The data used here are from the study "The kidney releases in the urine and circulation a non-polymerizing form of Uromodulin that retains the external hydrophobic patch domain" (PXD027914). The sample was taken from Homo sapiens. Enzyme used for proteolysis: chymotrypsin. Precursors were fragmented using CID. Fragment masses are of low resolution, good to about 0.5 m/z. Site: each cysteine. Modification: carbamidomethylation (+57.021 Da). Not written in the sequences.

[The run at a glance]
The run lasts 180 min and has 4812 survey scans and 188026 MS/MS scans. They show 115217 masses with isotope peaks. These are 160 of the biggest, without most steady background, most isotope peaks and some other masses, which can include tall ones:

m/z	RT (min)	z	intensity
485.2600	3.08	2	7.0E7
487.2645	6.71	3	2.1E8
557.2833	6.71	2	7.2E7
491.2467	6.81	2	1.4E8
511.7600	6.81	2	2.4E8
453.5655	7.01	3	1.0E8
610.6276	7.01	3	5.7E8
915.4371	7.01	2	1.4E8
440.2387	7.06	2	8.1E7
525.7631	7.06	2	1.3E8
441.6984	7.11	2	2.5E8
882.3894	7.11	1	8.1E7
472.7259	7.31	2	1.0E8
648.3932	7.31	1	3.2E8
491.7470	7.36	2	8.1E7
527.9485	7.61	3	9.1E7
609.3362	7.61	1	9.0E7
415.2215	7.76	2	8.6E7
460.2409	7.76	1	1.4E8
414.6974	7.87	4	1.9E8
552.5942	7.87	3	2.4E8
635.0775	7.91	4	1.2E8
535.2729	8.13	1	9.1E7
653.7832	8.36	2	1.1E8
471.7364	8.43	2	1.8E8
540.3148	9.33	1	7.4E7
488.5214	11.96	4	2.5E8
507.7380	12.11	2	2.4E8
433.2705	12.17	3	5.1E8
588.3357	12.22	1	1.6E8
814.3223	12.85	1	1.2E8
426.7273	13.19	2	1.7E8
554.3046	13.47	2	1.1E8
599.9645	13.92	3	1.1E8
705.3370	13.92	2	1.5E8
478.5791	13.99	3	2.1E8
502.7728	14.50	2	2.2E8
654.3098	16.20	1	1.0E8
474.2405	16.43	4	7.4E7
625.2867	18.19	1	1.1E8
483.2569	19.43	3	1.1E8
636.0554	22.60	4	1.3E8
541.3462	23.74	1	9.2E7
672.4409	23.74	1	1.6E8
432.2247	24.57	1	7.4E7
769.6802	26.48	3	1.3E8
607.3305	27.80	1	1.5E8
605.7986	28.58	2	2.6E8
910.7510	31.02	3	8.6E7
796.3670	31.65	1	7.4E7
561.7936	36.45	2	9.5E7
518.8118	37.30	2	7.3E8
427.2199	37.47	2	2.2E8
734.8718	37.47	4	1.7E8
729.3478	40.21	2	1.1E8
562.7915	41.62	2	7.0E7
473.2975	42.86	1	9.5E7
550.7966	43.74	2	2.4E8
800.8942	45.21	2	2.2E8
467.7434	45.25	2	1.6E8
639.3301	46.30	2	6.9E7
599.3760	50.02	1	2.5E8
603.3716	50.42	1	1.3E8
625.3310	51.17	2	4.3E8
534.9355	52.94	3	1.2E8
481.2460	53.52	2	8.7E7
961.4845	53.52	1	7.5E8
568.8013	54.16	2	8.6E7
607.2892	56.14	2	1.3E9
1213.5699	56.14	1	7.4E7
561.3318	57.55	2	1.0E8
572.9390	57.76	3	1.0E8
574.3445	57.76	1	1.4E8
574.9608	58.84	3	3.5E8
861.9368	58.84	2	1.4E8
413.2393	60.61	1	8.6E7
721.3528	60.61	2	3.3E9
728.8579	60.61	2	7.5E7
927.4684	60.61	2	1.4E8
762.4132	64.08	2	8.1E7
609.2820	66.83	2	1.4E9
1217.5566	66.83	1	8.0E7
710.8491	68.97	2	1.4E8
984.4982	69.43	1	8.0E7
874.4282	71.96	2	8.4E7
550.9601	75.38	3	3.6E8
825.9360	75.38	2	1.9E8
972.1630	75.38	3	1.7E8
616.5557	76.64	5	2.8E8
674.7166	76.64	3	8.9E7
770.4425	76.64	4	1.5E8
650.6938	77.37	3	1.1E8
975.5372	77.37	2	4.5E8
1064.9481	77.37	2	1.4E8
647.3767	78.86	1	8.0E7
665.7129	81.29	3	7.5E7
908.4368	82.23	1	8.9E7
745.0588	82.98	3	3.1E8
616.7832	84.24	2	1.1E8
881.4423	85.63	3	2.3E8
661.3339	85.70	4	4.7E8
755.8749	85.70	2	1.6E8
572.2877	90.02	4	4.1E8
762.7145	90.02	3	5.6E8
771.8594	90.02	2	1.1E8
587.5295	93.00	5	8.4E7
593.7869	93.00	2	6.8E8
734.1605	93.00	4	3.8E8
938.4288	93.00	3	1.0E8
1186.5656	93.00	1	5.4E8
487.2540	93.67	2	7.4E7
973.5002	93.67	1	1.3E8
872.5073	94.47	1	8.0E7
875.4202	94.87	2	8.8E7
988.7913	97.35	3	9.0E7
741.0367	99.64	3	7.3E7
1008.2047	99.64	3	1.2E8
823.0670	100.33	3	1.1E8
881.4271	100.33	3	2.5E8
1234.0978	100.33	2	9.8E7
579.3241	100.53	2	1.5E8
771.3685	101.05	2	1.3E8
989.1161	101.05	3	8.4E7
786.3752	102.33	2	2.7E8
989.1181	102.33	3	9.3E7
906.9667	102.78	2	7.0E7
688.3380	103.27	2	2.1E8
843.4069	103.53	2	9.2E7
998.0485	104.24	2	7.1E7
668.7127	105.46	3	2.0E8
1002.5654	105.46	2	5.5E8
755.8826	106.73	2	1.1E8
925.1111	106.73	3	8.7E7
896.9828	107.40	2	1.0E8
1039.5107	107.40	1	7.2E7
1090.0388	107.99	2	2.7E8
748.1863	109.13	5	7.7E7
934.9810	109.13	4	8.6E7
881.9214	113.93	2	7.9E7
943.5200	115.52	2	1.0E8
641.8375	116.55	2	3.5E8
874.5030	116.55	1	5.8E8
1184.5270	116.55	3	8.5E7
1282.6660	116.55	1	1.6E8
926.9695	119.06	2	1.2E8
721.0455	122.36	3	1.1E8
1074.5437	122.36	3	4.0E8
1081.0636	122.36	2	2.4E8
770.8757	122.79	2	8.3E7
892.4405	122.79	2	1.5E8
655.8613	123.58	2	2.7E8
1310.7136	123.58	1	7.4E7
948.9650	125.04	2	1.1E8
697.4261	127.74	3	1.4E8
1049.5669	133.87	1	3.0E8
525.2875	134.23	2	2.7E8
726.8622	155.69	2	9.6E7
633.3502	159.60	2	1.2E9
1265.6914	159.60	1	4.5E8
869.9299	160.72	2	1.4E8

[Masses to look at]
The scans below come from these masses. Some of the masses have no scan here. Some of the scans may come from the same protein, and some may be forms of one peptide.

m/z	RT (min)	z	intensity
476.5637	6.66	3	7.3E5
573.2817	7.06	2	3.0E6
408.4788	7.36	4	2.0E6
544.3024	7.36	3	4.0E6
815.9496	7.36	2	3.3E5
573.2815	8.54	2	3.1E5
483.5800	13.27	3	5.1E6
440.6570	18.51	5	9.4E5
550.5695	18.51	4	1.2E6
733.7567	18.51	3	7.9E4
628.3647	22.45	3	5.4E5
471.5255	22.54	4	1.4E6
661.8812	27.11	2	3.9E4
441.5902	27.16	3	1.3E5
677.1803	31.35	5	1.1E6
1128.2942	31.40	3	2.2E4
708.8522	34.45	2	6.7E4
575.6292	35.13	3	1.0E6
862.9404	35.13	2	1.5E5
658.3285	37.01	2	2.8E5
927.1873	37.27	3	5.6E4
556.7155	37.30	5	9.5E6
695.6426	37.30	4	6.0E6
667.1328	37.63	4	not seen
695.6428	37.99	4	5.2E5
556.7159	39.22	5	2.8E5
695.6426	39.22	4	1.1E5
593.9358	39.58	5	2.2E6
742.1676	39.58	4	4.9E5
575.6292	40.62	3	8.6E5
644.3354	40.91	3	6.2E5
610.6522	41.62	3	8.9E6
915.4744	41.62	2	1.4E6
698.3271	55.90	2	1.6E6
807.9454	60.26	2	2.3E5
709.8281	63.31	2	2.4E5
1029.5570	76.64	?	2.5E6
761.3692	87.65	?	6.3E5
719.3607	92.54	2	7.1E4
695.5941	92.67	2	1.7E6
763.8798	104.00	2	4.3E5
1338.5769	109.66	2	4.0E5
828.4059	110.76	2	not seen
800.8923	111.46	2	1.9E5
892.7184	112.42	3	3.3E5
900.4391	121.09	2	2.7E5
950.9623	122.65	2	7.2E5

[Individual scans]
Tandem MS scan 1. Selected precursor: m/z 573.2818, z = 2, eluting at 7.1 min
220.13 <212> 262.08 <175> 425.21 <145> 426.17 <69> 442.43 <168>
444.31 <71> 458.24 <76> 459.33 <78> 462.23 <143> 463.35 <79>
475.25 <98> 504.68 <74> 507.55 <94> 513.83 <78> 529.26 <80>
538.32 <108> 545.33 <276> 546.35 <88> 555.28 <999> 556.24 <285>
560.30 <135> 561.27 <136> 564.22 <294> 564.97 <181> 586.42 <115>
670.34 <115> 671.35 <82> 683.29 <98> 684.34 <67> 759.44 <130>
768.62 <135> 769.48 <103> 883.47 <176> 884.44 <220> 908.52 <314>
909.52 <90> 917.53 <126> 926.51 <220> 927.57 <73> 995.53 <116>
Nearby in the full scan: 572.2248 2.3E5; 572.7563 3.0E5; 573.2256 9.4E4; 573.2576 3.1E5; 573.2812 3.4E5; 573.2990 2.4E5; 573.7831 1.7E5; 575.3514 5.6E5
Hits:
1. EVSNRPSGVSN: 99%
Labelled peaks:
y2 220.13
y9^2+ 459.33
y6 560.30
precursor-H2O^2+ 564.22
b5 586.42
b6 683.29
b9-H2O 908.52
y9 917.53
b9 926.51
b9 isotope 927.57
b10-H2O 995.53

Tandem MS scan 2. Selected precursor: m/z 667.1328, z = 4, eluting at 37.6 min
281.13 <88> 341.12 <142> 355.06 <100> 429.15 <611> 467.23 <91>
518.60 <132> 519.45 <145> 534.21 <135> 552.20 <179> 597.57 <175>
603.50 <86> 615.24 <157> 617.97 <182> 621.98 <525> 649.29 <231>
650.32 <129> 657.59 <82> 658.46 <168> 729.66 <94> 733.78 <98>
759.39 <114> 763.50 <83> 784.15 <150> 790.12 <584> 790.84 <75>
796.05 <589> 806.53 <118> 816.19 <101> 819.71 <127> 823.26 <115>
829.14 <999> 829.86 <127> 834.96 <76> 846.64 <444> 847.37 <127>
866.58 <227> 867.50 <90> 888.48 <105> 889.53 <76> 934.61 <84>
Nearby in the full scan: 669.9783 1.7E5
Hits:
1. KGLPAPIEKTISKTKGQPREPQVY: 90%
Labelled peaks:
y2 281.13
b5 467.23
b10^2+ 518.60
y13^2+ 759.39
y21^3+ 790.12
b22^3+ 796.05
b8 806.53
y14^2+ 816.19
b23^3+ 829.14
y23^3+ 846.64
y15^2+ 866.58
y7 888.48
b9 934.61

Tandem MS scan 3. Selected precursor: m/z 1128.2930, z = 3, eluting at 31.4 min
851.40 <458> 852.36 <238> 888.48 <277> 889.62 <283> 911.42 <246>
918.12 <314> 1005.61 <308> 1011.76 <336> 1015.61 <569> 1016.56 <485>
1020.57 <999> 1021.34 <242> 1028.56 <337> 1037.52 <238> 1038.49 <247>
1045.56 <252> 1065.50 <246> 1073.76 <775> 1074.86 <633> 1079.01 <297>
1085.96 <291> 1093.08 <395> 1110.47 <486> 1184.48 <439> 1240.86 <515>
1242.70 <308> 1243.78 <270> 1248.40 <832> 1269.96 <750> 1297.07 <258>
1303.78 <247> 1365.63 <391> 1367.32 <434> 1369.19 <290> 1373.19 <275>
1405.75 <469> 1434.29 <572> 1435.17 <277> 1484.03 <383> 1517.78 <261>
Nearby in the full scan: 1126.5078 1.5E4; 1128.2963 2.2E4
Hits:
1. KCKVSNKGLPAPIEKTISKTKGQ[Deamidated]PREPQVY: 35%
2. KCKVSNKGLPAPIEKTISKTKGQPREPQ[Deamidated]VY: 5%
3. none of these: 60%
Labelled peaks (first sequence):
y7 888.48
y24^3+ 889.62
b9 1015.61
y29^3+ 1085.96
y21^2+ 1184.48
b23^2+ 1248.40
y23^2+ 1269.96
b24^2+ 1297.07
y11 1303.78
y26^2+ 1434.29
y27^2+ 1484.03

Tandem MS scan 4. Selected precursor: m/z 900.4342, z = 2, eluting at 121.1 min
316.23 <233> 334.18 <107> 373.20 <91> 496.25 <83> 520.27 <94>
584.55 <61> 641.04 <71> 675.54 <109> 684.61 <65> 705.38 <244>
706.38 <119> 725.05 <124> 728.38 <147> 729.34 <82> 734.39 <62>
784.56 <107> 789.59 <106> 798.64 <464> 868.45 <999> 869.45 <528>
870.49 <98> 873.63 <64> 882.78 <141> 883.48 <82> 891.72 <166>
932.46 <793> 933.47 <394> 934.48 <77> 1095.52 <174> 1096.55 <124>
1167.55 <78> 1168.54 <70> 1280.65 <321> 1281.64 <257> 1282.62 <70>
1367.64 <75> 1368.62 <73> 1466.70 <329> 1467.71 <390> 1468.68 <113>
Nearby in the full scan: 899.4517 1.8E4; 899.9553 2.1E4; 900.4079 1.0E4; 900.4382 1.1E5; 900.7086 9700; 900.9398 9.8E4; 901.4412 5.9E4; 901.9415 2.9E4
Hits:
1. CLVKGFYPSDISVEW: 99%
Labelled peaks:
y2-H2O 316.23
y2 334.18
b3 373.20
y4 520.27
b10^2+ 584.55
b11^2+ 641.04
b12-H2O^2+ 675.54
b12^2+ 684.61
b6 705.38
b6 isotope 706.38
b13-H2O^2+ 725.05
b14-H2O^2+ 789.59
b14^2+ 798.64
b7 868.45
b7 isotope 869.45
precursor-H2O^2+ 891.72
y8 932.46
y8 isotope 933.47
y9 1095.52
y9 isotope 1096.55
b10 1167.55
b10 isotope 1168.54
b11 1280.65
b11 isotope 1281.64
b12 1367.64
b12 isotope 1368.62
b13 1466.70

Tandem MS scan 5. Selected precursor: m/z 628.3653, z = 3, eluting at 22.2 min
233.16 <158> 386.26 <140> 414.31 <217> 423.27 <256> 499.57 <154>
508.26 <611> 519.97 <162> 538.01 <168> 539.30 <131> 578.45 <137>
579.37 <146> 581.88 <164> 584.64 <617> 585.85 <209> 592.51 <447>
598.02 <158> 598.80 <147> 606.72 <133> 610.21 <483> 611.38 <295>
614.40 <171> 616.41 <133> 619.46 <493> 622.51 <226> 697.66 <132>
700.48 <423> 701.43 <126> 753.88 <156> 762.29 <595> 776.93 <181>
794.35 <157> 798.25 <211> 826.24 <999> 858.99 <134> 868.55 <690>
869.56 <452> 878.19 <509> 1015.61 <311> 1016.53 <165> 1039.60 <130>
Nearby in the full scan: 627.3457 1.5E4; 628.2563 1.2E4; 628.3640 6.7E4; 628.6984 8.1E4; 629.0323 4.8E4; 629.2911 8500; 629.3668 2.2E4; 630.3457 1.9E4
Hits:
1. KCKVSNKGLPAPIEKTI: 99%
Labelled peaks:
y2 233.16
y7^2+ 386.26
b7^2+ 423.27
b9^2+ 508.26
y10^2+ 519.97
b11^2+ 592.51
precursor-H2O^3+ 622.51
b13^2+ 697.66
y6 700.48
y6 isotope 701.43
b14^2+ 762.29
y15^2+ 798.25
b15^2+ 826.24
y8 868.55
y8 isotope 869.56
y16^2+ 878.19
b9 1015.61
b9 isotope 1016.53

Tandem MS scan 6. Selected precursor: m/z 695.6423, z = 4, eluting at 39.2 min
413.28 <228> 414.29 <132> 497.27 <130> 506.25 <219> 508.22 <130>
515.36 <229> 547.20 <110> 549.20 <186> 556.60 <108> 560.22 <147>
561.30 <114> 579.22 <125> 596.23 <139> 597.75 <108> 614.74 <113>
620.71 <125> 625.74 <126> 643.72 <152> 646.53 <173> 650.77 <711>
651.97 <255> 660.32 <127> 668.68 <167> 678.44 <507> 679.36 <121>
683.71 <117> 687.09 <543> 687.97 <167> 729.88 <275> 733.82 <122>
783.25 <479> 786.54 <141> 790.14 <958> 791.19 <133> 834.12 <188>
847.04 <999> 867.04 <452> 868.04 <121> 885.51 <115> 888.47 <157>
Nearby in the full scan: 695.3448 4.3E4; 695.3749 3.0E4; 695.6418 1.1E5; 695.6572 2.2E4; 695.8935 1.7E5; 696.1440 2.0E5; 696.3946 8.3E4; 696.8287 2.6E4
Hits:
1. NKGLPAPIEKTISKTKGQPREPQVY: 90%
Labelled peaks:
b4 413.28
y4 506.25
b7 678.44
b7 isotope 679.36
b15^2+ 790.14
y7 888.47

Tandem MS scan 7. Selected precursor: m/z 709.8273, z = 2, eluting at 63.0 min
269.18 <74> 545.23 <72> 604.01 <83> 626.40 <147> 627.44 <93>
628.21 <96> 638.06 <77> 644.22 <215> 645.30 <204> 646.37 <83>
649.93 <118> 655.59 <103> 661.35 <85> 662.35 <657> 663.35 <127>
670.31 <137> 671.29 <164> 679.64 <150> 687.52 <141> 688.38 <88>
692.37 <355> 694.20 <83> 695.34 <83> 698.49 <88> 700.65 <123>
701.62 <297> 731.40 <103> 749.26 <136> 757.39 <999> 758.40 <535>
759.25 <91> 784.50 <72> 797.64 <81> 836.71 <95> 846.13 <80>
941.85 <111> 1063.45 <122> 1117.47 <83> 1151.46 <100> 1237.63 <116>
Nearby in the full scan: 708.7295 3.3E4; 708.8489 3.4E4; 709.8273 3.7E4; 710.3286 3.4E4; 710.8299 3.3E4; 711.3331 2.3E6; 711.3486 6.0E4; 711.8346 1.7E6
Hits:
1. SLTCTVSGGSISSY: 90%
Labelled peaks:
y2 269.18
b5-H2O 545.23
b6 662.35
b6 isotope 663.35
y7 670.31
precursor-H2O^2+ 700.65
b7-H2O 731.40
b7 749.26
y8 757.39
y8 isotope 758.40
b11 1063.45
y11 1117.47
b13 1237.63

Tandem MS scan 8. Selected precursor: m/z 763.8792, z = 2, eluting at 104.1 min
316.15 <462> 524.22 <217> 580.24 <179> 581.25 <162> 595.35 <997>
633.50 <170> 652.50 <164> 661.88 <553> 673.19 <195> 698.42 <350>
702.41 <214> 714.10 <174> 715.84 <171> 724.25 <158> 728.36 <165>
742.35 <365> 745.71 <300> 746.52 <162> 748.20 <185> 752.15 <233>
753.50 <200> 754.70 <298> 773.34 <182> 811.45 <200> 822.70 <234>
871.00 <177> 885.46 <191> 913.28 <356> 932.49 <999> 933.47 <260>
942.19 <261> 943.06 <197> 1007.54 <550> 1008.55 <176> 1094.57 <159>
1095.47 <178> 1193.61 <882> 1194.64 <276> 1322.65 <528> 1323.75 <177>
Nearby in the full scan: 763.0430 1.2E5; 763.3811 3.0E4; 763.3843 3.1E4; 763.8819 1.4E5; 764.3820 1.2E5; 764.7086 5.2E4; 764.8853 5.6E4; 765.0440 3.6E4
Compared with scan 4, this peptide measures about 273.11 Da lighter. The peaks in common include scan 4's y8 and y9. Shifted by that mass, divided by the ion's charge: that scan's b7 to 595.35 (b5 here), b11 to 1007.54 (b9 here), b12 to 1094.57 (b10 here), b13 to 1193.61 (b11 here), b14^2+ to 661.88 (b12^2+ here).
Hits:
1. VKGFYPSDISVEW: 99%
Labelled peaks:
y2-H2O 316.15
b5 595.35
y5 633.50
b12^2+ 661.88
precursor-H2O^2+ 754.70
y8 932.49
y8 isotope 933.47
b9 1007.54
b9 isotope 1008.55
b10 1094.57
y9 1095.47
b11 1193.61
b11 isotope 1194.64
b12 1322.65
b12 isotope 1323.75

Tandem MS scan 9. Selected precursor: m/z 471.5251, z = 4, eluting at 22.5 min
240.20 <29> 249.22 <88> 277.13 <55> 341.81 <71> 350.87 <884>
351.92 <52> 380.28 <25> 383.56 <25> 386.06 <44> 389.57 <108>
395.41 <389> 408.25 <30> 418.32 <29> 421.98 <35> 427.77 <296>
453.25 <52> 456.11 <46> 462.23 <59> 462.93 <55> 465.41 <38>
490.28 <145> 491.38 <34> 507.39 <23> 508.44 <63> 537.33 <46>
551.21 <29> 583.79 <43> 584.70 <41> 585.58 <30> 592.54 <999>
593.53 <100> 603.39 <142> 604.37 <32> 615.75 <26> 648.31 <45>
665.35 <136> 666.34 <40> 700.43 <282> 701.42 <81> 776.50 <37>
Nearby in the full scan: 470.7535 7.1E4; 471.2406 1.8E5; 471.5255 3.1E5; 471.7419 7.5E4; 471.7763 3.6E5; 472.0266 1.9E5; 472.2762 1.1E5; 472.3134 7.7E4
Hits:
1. KCKVSNKGLPAPIEKTI: 99%
Labelled peaks:
y6^2+ 350.87
b11^3+ 395.41
y12^3+ or b12^3+ 427.77
y4 490.28
b11^2+ 592.54
y5 or b5 603.39
y6 700.43
y6 isotope 701.42

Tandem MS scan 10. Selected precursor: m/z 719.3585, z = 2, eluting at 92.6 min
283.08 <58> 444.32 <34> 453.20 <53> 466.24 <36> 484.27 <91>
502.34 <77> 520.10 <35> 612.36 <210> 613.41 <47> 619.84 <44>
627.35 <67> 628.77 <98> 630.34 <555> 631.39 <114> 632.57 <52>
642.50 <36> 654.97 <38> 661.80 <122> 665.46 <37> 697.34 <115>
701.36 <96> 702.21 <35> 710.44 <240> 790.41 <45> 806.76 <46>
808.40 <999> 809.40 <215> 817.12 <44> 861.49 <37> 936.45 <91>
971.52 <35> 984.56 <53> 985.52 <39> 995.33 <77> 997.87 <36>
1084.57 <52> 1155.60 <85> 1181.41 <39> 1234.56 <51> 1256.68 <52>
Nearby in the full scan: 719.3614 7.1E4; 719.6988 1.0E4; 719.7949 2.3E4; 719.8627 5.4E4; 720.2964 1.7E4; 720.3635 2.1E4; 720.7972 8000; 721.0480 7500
Hits:
1. TISSLQPEDIATY: 99%
Labelled peaks:
y2 283.08
b5-H2O 484.27
b5 502.34
b6-H2O 612.36
b6 630.34
b6 isotope 631.39
y7-H2O 790.41
y7 808.40
y7 isotope 809.40
y8 936.45
b9 971.52
b10 1084.57
b11 1155.60
b12 1256.68

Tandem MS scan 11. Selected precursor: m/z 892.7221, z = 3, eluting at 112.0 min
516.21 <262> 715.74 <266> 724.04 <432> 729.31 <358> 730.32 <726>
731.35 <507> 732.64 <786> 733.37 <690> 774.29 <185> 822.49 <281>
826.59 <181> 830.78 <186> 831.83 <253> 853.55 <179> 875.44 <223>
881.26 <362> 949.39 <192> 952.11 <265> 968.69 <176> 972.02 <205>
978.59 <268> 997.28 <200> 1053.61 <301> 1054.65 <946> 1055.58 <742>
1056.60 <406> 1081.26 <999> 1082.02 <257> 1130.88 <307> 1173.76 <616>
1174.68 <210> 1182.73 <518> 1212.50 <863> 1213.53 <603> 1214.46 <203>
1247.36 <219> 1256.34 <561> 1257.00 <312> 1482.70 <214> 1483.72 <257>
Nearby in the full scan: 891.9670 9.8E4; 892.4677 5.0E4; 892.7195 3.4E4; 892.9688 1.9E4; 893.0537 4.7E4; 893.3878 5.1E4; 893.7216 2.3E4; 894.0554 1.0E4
Hits:
1. ESNGQPENN[Deamidated]YKTTPPMLDSDGSFF: 35%
2. ESNGQPEN[Deamidated]NYKTTPPMLDSDGSFF: 30%
3. ESN[Deamidated]GQPENNYKTTPPMLDSDGSFF: 15%
4. none of these: 20%
Labelled peaks (first sequence):
b5 516.21
b13^2+ 732.64
y7 774.29
y15^2+ 853.55
b17^2+ 952.11
y19^2+ 1081.26
y21^2+ 1173.76
b22^2+ 1182.73
y11 1212.50
y11 isotope 1213.53
b23^2+ 1256.34

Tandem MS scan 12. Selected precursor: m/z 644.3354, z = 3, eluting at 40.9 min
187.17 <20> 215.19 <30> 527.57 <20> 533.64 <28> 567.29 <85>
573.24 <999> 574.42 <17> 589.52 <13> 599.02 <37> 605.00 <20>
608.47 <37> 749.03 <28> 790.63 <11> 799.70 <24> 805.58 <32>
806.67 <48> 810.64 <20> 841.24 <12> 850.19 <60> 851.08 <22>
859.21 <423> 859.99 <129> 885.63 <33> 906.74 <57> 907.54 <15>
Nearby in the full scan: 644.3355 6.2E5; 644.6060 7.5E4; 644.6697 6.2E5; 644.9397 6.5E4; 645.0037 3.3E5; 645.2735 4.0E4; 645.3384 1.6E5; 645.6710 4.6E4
Hits:
1. TLPPSREEMTKNQVSLT: 90%
Labelled peaks:
y15^3+ 573.24
b14^2+ 806.67
y15^2+ 859.21

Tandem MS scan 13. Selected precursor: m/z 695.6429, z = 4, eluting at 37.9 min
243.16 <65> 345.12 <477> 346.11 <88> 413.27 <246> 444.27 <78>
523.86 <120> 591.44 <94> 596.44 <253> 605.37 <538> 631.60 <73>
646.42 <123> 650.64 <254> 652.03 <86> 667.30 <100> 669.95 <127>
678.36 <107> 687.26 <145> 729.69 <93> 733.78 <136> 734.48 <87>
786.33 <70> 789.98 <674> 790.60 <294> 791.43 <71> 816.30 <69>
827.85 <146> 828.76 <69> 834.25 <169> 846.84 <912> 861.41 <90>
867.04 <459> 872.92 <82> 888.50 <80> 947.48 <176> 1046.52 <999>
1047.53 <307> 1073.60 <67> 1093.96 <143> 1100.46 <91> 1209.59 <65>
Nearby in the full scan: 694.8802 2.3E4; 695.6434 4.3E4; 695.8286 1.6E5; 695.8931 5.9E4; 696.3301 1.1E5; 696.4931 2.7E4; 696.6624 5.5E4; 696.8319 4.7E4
The same precursor as scan 6. The peaks in common include scan 6's b4, b7 and y7.
Hits:
1. NKGLPAPIEKTISKTKGQPREPQVY: 99%
Labelled peaks:
b2 243.16
b4 413.27
y11^2+ 652.03
b7 678.36
y19^3+ 733.78
b15^2+ or y21^3+ 789.98
y14^2+ 816.30
y22^3+ or b23-H2O^3+ 827.85
y23^3+ 846.84
y7 888.50
y9 1073.60
y19^2+ 1100.46

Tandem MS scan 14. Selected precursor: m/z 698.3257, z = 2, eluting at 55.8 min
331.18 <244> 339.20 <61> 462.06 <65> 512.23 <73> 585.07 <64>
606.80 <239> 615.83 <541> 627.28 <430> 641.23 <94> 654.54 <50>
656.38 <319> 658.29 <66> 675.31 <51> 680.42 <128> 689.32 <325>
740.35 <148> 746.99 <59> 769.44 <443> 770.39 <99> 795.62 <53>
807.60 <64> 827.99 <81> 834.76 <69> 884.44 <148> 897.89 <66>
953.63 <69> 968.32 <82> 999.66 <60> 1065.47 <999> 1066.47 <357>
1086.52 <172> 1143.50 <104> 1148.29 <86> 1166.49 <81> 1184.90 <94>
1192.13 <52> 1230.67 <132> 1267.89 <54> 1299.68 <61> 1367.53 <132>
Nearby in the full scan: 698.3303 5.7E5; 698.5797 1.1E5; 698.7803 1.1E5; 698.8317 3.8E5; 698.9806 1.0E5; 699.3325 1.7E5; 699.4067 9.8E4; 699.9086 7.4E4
Hits:
1. KTTPPMLDSDGSF: 99%
Labelled peaks:
b3 331.18
y5 512.23
b12-H2O^2+ 606.80
b12^2+ 615.83
y6 627.28
b6 656.38
precursor-H2O^2+ 689.32
y7 740.35
b7 769.44
b7 isotope 770.39
b8 884.44
b9-H2O 953.63
y9 968.32
y10 1065.47
y10 isotope 1066.47
b10 1086.52
b11 1143.50
y11 1166.49
b12 1230.67

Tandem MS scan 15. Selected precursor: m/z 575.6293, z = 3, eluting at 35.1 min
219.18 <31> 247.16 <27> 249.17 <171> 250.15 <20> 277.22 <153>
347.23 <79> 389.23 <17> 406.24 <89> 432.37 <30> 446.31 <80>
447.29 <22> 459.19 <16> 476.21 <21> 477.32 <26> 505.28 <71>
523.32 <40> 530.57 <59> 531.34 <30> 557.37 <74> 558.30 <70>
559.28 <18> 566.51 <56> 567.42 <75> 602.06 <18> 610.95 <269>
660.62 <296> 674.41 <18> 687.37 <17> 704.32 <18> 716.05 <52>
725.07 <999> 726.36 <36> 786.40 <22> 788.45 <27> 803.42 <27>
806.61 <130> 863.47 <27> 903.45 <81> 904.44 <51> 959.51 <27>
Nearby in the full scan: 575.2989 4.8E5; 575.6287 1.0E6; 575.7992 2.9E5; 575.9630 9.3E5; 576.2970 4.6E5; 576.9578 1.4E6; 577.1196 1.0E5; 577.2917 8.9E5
Hits:
1. IYEVSNRPSGVSNRF: 99%
Labelled peaks:
a2 249.17
b2 277.22
b3 406.24
a4 477.32
y4 523.32
y10^2+ 567.42
y11^2+ 610.95
y12^2+ 660.62
y13-H2O^2+ 716.05
y13^2+ 725.07
y14^2+ 806.61
y8 863.47
b8 959.51

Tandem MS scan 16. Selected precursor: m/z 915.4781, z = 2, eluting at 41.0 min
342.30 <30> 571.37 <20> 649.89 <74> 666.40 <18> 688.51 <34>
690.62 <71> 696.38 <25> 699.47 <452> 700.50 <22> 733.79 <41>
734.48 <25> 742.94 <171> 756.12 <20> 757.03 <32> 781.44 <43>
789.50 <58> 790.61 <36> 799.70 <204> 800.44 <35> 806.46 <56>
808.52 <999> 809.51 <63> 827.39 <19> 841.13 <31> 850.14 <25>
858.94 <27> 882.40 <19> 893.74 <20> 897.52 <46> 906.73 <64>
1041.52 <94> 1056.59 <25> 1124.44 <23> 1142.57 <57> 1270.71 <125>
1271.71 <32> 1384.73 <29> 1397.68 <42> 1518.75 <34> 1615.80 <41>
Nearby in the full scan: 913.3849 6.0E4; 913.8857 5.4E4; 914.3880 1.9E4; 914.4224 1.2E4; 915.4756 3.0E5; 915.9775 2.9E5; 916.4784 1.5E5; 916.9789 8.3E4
Hits:
1. TLPPSREEMTKNQVSL: 99%
Labelled peaks:
y6 688.51
b13^2+ 757.03
b7 781.44
y7 789.50
y7 isotope 790.61
y14-H2O^2+ 799.70
b14^2+ 806.46
y14^2+ 808.52
precursor-H2O^2+ 906.73
b9 1041.52
b10-H2O 1124.44
b10 1142.57
b11 1270.71
b11 isotope 1271.71
b12 1384.73
y13 1518.75
y14 1615.80

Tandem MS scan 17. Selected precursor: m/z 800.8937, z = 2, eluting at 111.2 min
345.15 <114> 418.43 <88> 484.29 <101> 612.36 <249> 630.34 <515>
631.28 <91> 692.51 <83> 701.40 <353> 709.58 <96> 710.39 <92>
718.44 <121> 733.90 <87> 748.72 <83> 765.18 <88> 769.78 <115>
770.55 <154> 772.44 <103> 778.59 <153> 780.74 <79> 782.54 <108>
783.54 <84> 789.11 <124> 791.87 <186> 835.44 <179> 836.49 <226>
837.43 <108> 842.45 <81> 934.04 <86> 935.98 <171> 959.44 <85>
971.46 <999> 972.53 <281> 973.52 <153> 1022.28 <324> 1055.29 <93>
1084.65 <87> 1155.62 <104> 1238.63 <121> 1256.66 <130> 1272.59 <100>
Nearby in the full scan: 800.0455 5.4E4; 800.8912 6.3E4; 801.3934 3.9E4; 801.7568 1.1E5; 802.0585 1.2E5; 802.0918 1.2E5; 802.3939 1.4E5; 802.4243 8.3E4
Relative to scan 10, the neutral mass is about 163.07 Da heavier. Recurring here: that scan's b10, b11 and b12. Moved by the same mass: scan 10's y7 to 971.46 (y8 here).
Hits:
1. TISSLQPEDIATYY: 90%
Labelled peaks:
y2 345.15
b5-H2O 484.29
b6-H2O or y5-H2O 612.36
y5 or b6 630.34
precursor-H2O^2+ 791.87
y8 971.46
y8 isotope 972.53
b10 1084.65
b11 1155.62
b12-H2O 1238.63
b12 1256.66

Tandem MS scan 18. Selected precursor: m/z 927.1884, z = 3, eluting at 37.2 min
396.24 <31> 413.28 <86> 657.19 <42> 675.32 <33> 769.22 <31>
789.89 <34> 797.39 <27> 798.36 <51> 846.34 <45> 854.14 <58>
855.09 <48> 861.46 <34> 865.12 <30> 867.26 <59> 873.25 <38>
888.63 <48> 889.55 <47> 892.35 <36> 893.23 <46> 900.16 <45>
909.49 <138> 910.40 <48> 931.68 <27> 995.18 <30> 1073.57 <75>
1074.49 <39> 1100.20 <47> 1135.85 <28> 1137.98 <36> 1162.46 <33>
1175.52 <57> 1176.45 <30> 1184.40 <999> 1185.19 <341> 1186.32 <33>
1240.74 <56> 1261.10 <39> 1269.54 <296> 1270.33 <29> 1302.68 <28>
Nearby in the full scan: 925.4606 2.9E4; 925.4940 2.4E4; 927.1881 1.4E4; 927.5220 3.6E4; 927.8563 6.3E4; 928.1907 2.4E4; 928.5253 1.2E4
The same neutral mass as scan 13, in a different charge state. Shared peaks include scan 13's b4, y7, y9 and y19^2+.
Hits:
1. NKGLPAPIEKTISKTKGQPREPQVY: 99%
Labelled peaks:
b4 413.28
b16^2+ 854.14
y7 888.63
y9 1073.57
y9 isotope 1074.49
y19^2+ 1100.20
y20^2+ 1135.85
b21^2+ 1137.98
y21^2+ 1184.40
y22^2+ 1240.74
y23^2+ 1269.54
y11 1302.68

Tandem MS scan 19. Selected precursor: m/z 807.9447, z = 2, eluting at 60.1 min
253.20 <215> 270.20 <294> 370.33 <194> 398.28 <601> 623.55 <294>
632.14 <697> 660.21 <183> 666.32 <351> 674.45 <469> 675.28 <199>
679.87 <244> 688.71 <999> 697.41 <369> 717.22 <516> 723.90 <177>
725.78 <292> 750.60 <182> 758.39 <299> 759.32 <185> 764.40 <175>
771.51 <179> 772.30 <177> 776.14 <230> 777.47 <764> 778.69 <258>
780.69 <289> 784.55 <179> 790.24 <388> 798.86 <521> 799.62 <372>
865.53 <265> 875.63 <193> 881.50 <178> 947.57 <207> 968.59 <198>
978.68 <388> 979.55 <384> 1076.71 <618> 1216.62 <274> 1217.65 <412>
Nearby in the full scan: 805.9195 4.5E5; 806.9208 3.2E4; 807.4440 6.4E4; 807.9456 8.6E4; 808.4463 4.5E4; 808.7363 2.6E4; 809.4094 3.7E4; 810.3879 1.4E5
Hits:
1. IRQPPGKGLEWIGY picked at isotope +1: 99%
Labelled peaks:
b2-NH3 253.20
b2 270.20
a3 370.33
b3 398.28
b11^2+ 632.14
b12^2+ 688.71
b7 777.47
precursor-H2O^2+ 798.86
b9 947.57
b10 1076.71
y11 1216.62

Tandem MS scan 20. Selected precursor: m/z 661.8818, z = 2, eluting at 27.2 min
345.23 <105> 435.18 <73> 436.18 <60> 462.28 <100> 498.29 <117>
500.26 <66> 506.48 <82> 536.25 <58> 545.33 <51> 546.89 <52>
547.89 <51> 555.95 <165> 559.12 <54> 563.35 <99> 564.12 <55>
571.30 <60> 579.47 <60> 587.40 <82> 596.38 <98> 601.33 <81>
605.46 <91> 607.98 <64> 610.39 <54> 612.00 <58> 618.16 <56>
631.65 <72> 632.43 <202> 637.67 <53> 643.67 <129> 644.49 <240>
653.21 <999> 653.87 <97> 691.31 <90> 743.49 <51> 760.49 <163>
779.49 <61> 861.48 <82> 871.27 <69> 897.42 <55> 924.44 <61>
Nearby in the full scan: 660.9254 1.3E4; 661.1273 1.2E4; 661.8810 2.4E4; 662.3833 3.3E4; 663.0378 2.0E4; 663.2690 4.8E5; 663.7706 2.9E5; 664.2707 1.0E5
Hits:
1. IVVNHQGISSRL: 99%
Labelled peaks:
y4 462.28
y9^2+ 506.48
b5-H2O 545.33
y10^2+ 555.95
b5 563.35
b11^2+ or y11-H2O^2+ 596.38
y11^2+ 605.46
y6 632.43
precursor-H2O^2+ 653.21
b6 691.31
y7-NH3 743.49
y7 760.49
b8 861.48
y8 897.42

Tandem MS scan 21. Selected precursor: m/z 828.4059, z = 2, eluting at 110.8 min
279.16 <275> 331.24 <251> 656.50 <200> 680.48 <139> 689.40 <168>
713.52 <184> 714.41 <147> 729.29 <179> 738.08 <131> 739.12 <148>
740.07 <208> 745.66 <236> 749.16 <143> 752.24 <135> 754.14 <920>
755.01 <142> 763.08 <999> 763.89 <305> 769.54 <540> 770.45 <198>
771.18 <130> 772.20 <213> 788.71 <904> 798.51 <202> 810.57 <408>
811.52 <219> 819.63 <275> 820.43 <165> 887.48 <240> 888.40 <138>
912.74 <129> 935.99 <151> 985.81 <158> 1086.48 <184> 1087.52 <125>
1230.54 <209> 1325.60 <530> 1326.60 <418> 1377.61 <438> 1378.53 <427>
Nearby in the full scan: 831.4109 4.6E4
Compared with scan 14, the neutral mass is about 260.16 Da heavier. Recurring here: scan 14's b3, b6, b7, b10 and b12. Shifted by that mass: scan 14's y5 to 772.20 (y7 here), y6 to 887.48 (y8 here), y10 to 1325.60 (y12 here).
Hits:
1. KTTPPMLDSDGSFFL: 99%
Labelled peaks:
y2 279.16
b3 331.24
b6 656.50
b13^2+ 689.40
b14^2+ 763.08
b7 769.54
b7 isotope 770.45
y7 772.20
precursor-H2O^2+ 819.63
y8 887.48
y8 isotope 888.40
b10 1086.48
b10 isotope 1087.52
b12 1230.54
y12 1325.60
y12 isotope 1326.60
b13 1377.61
b13 isotope 1378.53

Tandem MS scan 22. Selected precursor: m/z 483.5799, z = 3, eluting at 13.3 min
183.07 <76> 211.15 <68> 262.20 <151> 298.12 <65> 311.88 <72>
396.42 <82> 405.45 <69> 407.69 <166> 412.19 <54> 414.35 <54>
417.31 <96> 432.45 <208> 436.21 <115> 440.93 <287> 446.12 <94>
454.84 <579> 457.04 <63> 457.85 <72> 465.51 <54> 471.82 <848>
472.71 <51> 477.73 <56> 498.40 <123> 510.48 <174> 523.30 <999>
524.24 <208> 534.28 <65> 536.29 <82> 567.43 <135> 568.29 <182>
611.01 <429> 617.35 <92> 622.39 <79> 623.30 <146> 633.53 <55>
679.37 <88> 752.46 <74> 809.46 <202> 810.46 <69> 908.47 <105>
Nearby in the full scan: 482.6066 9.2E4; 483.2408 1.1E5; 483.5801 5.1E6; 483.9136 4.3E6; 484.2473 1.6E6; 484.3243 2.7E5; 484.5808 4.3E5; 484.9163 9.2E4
Relative to scan 15, this peptide measures about 276.15 Da lighter. The peaks in common include that scan's y4, y10^2+ and y11^2+.
Hits:
1. EVSNRPSGVSNRF: 99%
Labelled peaks:
b2-H2O 211.15
y4^2+ 262.20
b3-H2O 298.12
y5^2+ 311.88
b8-H2O^2+ 405.45
y11^3+ 407.69
b4-H2O 412.19
b8^2+ 414.35
y8^2+ 432.45
y3 436.21
y12^3+ 440.93
b9-H2O^2+ 454.84
precursor-H2O^3+ 477.73
b10-H2O^2+ 498.40
y9^2+ 510.48
y4 523.30
y4 isotope 524.24
y10^2+ 567.43
b5-H2O 568.29
y11^2+ 611.01
y5 622.39
b12-H2O^2+ 633.53
y6 679.37
b7-H2O 752.46
b8-H2O 809.46
b8-H2O isotope 810.46
b9-H2O 908.47

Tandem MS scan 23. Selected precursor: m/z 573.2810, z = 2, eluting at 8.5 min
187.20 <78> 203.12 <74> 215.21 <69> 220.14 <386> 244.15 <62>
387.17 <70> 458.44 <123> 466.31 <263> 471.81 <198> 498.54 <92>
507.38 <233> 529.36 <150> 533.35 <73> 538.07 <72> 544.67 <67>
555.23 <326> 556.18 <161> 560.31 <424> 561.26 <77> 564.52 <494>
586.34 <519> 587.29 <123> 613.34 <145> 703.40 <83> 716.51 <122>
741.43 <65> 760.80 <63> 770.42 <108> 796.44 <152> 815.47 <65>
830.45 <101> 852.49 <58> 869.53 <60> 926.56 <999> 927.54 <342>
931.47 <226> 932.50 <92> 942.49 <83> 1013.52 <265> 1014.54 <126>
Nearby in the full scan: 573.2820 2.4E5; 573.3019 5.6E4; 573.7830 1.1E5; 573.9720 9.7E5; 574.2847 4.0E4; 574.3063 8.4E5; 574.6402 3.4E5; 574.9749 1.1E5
The same precursor as scan 1. The peaks in common include scan 1's b5, b9, y2 and y6.
Hits:
1. EVSNRPSGVSN: 99%
Labelled peaks:
y2-NH3 203.12
y2 220.14
b10^2+ 507.38
y6 560.31
y6 isotope 561.26
precursor-H2O^2+ 564.52
b5 586.34
b5 isotope 587.29
y7 716.51
b7 770.42
y8 830.45
b9 926.56
b9 isotope 927.54
b10 1013.52
b10 isotope 1014.54

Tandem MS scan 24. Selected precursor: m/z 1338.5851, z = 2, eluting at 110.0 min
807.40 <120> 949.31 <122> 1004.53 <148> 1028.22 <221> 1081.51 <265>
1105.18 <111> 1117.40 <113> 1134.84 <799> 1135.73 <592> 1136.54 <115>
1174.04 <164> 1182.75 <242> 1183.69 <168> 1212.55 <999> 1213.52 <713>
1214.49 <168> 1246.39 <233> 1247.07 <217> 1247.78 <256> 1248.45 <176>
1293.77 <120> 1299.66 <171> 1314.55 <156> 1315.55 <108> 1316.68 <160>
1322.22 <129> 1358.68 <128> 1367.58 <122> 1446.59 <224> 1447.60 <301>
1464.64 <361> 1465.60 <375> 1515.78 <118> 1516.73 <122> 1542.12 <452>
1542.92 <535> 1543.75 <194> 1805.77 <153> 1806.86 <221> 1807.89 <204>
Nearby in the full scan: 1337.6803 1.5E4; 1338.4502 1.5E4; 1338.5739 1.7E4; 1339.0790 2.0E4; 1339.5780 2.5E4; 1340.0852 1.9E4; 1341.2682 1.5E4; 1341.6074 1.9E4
Hits:
1. ESN[Deamidated]GQPENNYKTTPPMLDSDGSFF: 40%
2. ESNGQPEN[Deamidated]NYKTTPPMLDSDGSFF: 10%
3. ESNGQ[Deamidated]PENNYKTTPPMLDSDGSFF: 5%
4. none of these: 45%
Labelled peaks (first sequence):
b10-NH3 1117.40
b22^2+ 1182.75
y11 1212.55
y11 isotope 1213.52
b13-H2O 1446.59
b13-NH3 1447.60
b13 1464.64
b13 isotope 1465.60
y14 1542.92

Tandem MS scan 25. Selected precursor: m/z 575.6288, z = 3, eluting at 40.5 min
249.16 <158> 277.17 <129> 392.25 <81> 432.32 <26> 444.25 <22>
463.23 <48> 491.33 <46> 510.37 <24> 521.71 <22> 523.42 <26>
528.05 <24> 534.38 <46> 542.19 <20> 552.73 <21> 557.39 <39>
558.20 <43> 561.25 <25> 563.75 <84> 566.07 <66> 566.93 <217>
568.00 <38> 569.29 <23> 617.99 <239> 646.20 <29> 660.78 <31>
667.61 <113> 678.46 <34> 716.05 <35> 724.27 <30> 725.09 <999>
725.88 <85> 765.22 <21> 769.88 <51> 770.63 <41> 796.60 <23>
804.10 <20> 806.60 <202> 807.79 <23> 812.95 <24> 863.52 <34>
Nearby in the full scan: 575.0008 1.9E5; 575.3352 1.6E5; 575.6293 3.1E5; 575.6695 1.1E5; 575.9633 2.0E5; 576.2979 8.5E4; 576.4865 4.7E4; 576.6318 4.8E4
The same precursor as scan 15, but 5 min later. The peaks in common include that scan's b2, y8, y13^2+ and y14^2+.
Hits:
1. IYEVSNRPSGVSNRF: 99%
Labelled peaks:
a2 249.16
b2 277.17
y9^2+ 510.37
y13^2+ 725.09
y14^2+ 806.60
y8 863.52

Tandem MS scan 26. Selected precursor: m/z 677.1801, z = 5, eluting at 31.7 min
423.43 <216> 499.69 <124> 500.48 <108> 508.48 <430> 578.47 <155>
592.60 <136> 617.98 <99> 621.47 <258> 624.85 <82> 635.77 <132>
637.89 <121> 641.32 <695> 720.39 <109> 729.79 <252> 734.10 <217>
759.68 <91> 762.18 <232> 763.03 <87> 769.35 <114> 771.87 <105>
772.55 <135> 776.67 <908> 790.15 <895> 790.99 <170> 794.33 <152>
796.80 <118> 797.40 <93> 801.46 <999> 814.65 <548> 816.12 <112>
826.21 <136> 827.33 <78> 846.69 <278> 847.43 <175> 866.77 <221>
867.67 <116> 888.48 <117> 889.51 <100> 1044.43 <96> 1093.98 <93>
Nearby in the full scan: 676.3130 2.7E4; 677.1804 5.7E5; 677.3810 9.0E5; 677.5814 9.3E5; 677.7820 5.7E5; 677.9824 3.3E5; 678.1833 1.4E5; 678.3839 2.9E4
Relative to scan 13, this peptide measures about 602.32 Da heavier. Recurring here: scan 13's y7, y14^2+, y19^3+ and y23^3+.
Hits:
1. KCKVSNKGLPAPIEKTISKTKGQPREPQVY: 90%
Labelled peaks:
b7^2+ 423.43
b9^2+ 508.48
b11^2+ 592.60
b12^2+ 641.32
y19^3+ 734.10
y13^2+ 759.68
b14^2+ 762.18
y21^3+ 790.15
y14^2+ 816.12
b15^2+ 826.21
y23^3+ 846.69
y15^2+ 866.77
y7 888.48

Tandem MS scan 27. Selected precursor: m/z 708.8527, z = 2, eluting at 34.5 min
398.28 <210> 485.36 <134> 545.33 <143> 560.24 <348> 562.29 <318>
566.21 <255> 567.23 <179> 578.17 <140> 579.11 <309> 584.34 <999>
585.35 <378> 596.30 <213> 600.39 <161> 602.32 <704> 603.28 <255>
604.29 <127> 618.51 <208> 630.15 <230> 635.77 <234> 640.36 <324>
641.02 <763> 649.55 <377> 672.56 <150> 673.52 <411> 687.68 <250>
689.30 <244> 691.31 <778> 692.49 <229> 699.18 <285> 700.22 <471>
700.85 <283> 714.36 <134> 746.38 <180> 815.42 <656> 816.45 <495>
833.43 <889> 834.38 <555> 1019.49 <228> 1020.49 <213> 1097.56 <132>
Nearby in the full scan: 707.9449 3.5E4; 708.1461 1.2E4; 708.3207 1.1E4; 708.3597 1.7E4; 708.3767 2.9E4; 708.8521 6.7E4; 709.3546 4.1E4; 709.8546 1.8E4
Hits:
1. TQPASVSGSPGQSIT: 99%
Labelled peaks:
b4 398.28
b5 485.36
b6 584.34
b6 isotope 585.35
y6 602.32
y6 isotope 603.28
y7 689.30
precursor-H2O^2+ 700.22
y8 746.38
b9 815.42
y9 833.43
y9 isotope 834.38
y11 1019.49
b12 1097.56

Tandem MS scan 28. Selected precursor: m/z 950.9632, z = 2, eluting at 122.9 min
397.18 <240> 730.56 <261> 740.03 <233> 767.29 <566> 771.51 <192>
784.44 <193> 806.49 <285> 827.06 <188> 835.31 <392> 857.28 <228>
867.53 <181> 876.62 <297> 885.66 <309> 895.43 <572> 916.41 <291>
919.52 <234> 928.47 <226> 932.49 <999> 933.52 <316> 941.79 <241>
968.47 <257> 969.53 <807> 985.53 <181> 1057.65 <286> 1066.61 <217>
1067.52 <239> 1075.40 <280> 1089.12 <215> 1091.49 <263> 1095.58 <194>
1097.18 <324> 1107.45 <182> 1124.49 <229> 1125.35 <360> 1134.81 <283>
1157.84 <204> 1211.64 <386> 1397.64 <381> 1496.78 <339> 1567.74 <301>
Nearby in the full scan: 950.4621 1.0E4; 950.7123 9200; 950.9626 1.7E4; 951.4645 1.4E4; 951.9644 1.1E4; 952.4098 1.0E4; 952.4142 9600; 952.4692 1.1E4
Relative to scan 4, this peptide measures about 101.06 Da heavier. Shared peaks include that scan's y8 and y9. Shifted by that mass: scan 4's b6 to 806.49 (b7 here), b7 to 969.53 (b8 here), b13 to 1567.74 (b14 here).
Hits:
1. TCLVKGFYPSDISVEW: 90%
Labelled peaks:
b14^2+ 784.44
b7 806.49
y7 835.31
y8 932.49
y8 isotope 933.52
precursor-H2O^2+ 941.79
b8 969.53
b9 1066.61
y9 1095.58
b14 1567.74

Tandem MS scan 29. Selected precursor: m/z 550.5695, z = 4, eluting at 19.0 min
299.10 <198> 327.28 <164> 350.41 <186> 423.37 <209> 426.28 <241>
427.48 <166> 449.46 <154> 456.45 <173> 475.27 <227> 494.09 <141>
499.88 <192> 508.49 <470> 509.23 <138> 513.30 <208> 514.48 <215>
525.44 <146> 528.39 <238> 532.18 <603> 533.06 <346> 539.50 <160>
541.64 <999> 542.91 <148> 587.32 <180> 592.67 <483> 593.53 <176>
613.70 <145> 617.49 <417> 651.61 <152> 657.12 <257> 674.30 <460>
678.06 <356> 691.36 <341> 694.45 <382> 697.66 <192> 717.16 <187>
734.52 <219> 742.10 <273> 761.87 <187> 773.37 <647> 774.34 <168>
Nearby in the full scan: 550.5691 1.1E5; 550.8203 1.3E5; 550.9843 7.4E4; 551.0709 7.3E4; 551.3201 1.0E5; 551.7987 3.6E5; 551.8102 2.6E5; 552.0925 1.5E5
Compared with scan 5, this peptide measures about 316.17 Da heavier. Shared peaks include that scan's b7^2+, b13^2+ and b14^2+. Moved by the same mass, divided by the ion's charge: scan 5's y10^2+ to 678.06 (y13^2+ here).
Hits:
1. KCKVSNKGLPAPIEKTISKT: 99%
Labelled peaks:
b7^2+ 423.37
b9^2+ or b14^3+ 508.49
b11^2+ or y11^2+ 592.67
y13^2+ 678.06
y19^3+ 691.36
b19^3+ 694.45
b13^2+ 697.66
y14^2+ 742.10
b14^2+ 761.87

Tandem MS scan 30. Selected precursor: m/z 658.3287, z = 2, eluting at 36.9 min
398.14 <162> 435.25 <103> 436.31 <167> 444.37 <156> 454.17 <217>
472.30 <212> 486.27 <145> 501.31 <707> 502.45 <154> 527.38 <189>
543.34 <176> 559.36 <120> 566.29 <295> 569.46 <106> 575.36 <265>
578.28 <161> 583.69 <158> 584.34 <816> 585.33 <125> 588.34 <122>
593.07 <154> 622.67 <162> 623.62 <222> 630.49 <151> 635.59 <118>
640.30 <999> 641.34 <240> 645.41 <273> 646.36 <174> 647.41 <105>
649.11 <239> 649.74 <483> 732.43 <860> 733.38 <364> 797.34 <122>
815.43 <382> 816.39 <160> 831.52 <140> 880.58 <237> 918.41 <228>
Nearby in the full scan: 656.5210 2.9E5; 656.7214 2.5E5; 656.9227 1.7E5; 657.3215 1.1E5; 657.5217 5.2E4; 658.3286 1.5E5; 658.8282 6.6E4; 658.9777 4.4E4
Relative to scan 27, the neutral mass is about 101.05 Da lighter. Shared peaks include scan 27's b4, b6 and b9. Shifted by that mass: scan 27's y6 to 501.31 (y5 here), y7 to 588.34 (y6 here), y8 to 645.41 (y7 here), y9 to 732.43 (y8 here), y11 to 918.41 (y10 here).
Hits:
1. TQPASVSGSPGQSI: 90%
Labelled peaks:
b4 398.14
y5 501.31
y5 isotope 502.45
b6-H2O 566.29
b6 584.34
b6 isotope 585.33
y6 588.34
y7 645.41
precursor-H2O^2+ 649.74
y8 732.43
y8 isotope 733.38
b9-H2O 797.34
b9 815.43
b9 isotope 816.39
y9 831.52
y10 918.41

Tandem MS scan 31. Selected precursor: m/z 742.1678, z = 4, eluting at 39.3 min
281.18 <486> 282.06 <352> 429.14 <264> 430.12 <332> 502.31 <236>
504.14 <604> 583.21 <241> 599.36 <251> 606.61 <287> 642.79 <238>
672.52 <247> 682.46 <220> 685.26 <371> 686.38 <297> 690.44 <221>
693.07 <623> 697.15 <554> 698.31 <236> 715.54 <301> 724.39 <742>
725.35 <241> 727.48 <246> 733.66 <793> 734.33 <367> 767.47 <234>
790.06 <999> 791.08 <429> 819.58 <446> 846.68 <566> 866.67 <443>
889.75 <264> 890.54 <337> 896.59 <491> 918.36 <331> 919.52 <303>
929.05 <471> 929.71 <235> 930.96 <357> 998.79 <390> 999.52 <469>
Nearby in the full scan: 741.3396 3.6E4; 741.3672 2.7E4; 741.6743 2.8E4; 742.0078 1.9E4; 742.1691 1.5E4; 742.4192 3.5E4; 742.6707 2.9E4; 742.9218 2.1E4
Compared with scan 13, the neutral mass is about 186.10 Da heavier. Shared peaks include that scan's y23^3+. Shifted by that mass: scan 13's b2 to 429.14 (b4 here), b4 to 599.36 (b6 here).
Hits:
1. VSNKGLPAPIEKTISKTKGQPREPQVY: 90%
Labelled peaks:
y2 281.18
b4 429.14
b6 599.36
b8 767.47
y21^3+ 790.06
y23^3+ 846.68
y15^2+ 866.67
b26^3+ 929.05
y16^2+ 930.96

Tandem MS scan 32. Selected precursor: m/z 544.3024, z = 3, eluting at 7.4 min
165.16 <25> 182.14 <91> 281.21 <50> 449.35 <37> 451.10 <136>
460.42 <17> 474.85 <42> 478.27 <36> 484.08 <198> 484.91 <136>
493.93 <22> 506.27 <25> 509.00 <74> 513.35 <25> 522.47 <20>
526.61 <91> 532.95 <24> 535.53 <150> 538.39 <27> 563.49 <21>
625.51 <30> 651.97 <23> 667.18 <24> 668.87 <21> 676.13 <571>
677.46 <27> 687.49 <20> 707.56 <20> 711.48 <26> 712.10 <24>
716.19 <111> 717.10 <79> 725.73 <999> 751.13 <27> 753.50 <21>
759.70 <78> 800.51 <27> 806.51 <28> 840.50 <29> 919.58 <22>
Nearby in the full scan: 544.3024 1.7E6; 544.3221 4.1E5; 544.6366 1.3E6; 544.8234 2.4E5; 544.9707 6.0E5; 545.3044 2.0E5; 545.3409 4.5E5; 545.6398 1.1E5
Against scan 2, the neutral mass is about 1034.62 Da lighter. Recurring here: that scan's y2 and y13^2+. Shifted by that mass, divided by the ion's charge: scan 2's b22^3+ to 451.10 (b12^3+ here), b23^3+ to 484.08 (b13^3+ here).
Hits:
1. ISKTKGQPREPQVY: 99%
Labelled peaks:
y1 182.14
y2 281.21
b12^3+ 451.10
b13^3+ 484.08
y4 506.27
y8^2+ 509.00
b10^2+ 563.49
y11^2+ 651.97
b12^2+ 676.13
y12^2+ 716.19
b13^2+ 725.73
y13^2+ 759.70
b8 840.50

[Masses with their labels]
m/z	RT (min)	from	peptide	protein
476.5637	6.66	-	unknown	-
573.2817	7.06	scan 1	EVSNRPSGVSN	IGLV2-14
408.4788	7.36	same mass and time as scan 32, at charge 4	ISKTKGQPREPQVY	IGHG2 (or a close relative)
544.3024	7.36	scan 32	ISKTKGQPREPQVY	IGHG2 (or a close relative)
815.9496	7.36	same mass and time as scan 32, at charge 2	ISKTKGQPREPQVY	IGHG2 (or a close relative)
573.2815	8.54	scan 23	EVSNRPSGVSN	IGLV2-14
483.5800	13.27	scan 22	EVSNRPSGVSNRF	IGLV2-14
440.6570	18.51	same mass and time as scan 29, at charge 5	KCKVSNKGLPAPIEKTISKT	IGHG2
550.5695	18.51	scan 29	KCKVSNKGLPAPIEKTISKT	IGHG2
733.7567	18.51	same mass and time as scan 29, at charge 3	KCKVSNKGLPAPIEKTISKT	IGHG2
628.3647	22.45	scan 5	KCKVSNKGLPAPIEKTI	IGHG2
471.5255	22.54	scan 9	KCKVSNKGLPAPIEKTI	IGHG2
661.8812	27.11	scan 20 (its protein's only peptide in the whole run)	IVVNHQGISSRL	SELENOP (rests on one peptide)
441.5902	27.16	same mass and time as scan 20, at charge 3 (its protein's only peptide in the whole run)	IVVNHQGISSRL	SELENOP (rests on one peptide)
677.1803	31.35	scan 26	KCKVSNKGLPAPIEKTISKTKGQPREPQVY	IGHG2
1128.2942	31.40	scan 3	KCKVSNKGLPAPIEKTISKTKGQ[Deamidated]PREPQVY (only a guess)	IGHG2, if the peptide is right
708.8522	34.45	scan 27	TQPASVSGSPGQSIT	IGLV2-14 (or a close relative)
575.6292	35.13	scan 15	IYEVSNRPSGVSNRF	IGLV2-14
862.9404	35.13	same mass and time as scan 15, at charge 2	IYEVSNRPSGVSNRF	IGLV2-14
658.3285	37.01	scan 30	TQPASVSGSPGQSI	IGLV2-14 (or a close relative)
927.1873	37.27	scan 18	NKGLPAPIEKTISKTKGQPREPQVY	IGHG2
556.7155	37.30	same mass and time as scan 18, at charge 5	NKGLPAPIEKTISKTKGQPREPQVY	IGHG2
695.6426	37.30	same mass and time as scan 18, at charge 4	NKGLPAPIEKTISKTKGQPREPQVY	IGHG2
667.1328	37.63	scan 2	KGLPAPIEKTISKTKGQPREPQVY	IGHG2
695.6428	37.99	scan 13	NKGLPAPIEKTISKTKGQPREPQVY	IGHG2
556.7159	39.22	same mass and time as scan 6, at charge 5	NKGLPAPIEKTISKTKGQPREPQVY	IGHG2
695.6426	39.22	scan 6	NKGLPAPIEKTISKTKGQPREPQVY	IGHG2
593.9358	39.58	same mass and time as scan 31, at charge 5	VSNKGLPAPIEKTISKTKGQPREPQVY	IGHG2
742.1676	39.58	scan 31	VSNKGLPAPIEKTISKTKGQPREPQVY	IGHG2
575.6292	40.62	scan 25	IYEVSNRPSGVSNRF	IGLV2-14
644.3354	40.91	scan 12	TLPPSREEMTKNQVSLT	IGHG2 (or a close relative)
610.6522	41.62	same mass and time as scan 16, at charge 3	TLPPSREEMTKNQVSL	IGHG2 (or a close relative)
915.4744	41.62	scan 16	TLPPSREEMTKNQVSL	IGHG2 (or a close relative)
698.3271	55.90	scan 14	KTTPPMLDSDGSF	IGHG2
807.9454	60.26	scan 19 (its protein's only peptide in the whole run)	IRQPPGKGLEWIGY picked at isotope +1	IGHV4-59 (or a close relative) (rests on one peptide)
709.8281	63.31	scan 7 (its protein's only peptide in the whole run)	SLTCTVSGGSISSY	IGHV4-59 (rests on one peptide)
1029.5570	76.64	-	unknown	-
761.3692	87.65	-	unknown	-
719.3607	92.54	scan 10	TISSLQPEDIATY	IGKV1-33
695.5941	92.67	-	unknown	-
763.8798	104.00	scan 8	VKGFYPSDISVEW	IGHG2
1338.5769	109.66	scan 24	ESN[Deamidated]GQPENNYKTTPPMLDSDGSFF (only a guess)	IGHG2, if the peptide is right
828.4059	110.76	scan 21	KTTPPMLDSDGSFFL	IGHG2
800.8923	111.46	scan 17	TISSLQPEDIATYY	IGKV1-33
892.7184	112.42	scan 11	ESNGQPENN[Deamidated]YKTTPPMLDSDGSFF (site uncertain)	IGHG2
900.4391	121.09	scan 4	CLVKGFYPSDISVEW	IGHG2
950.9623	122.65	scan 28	TCLVKGFYPSDISVEW	IGHG2

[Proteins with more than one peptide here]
- Scans 1, 15, 22, 23, 25, 27 and 30: 5 peptides of Immunoglobulin lambda variable 2-14 (IGLV2-14, P01704). These scans cover residues 24-38 and 69-83 of its 120 residues. 2 of the peptides could also come from a close relative.
- Scans 2, 4, 5, 6, 8, 9, 11, 12, 13, 14, 16, 18, 21, 26, 28, 29, 31 and 32: 15 peptides of Immunoglobulin heavy constant gamma 2 (IGHG2, P01859). These scans cover residues 199-285 of its 395 residues. 3 of the peptides could also come from a close relative. Scans 3 and 24 may belong here too.
- Scans 7 and 19: 2 peptides of Immunoglobulin heavy variable 4-59 (IGHV4-59, P01825). These scans cover residues 38-51 and 56-69 of its 116 residues. 1 of the peptides could also come from a close relative.
- Scans 10 and 17: 2 peptides of Immunoglobulin kappa variable 1-33 (IGKV1-33, P01594). These scans cover residues 96-109 of its 117 residues.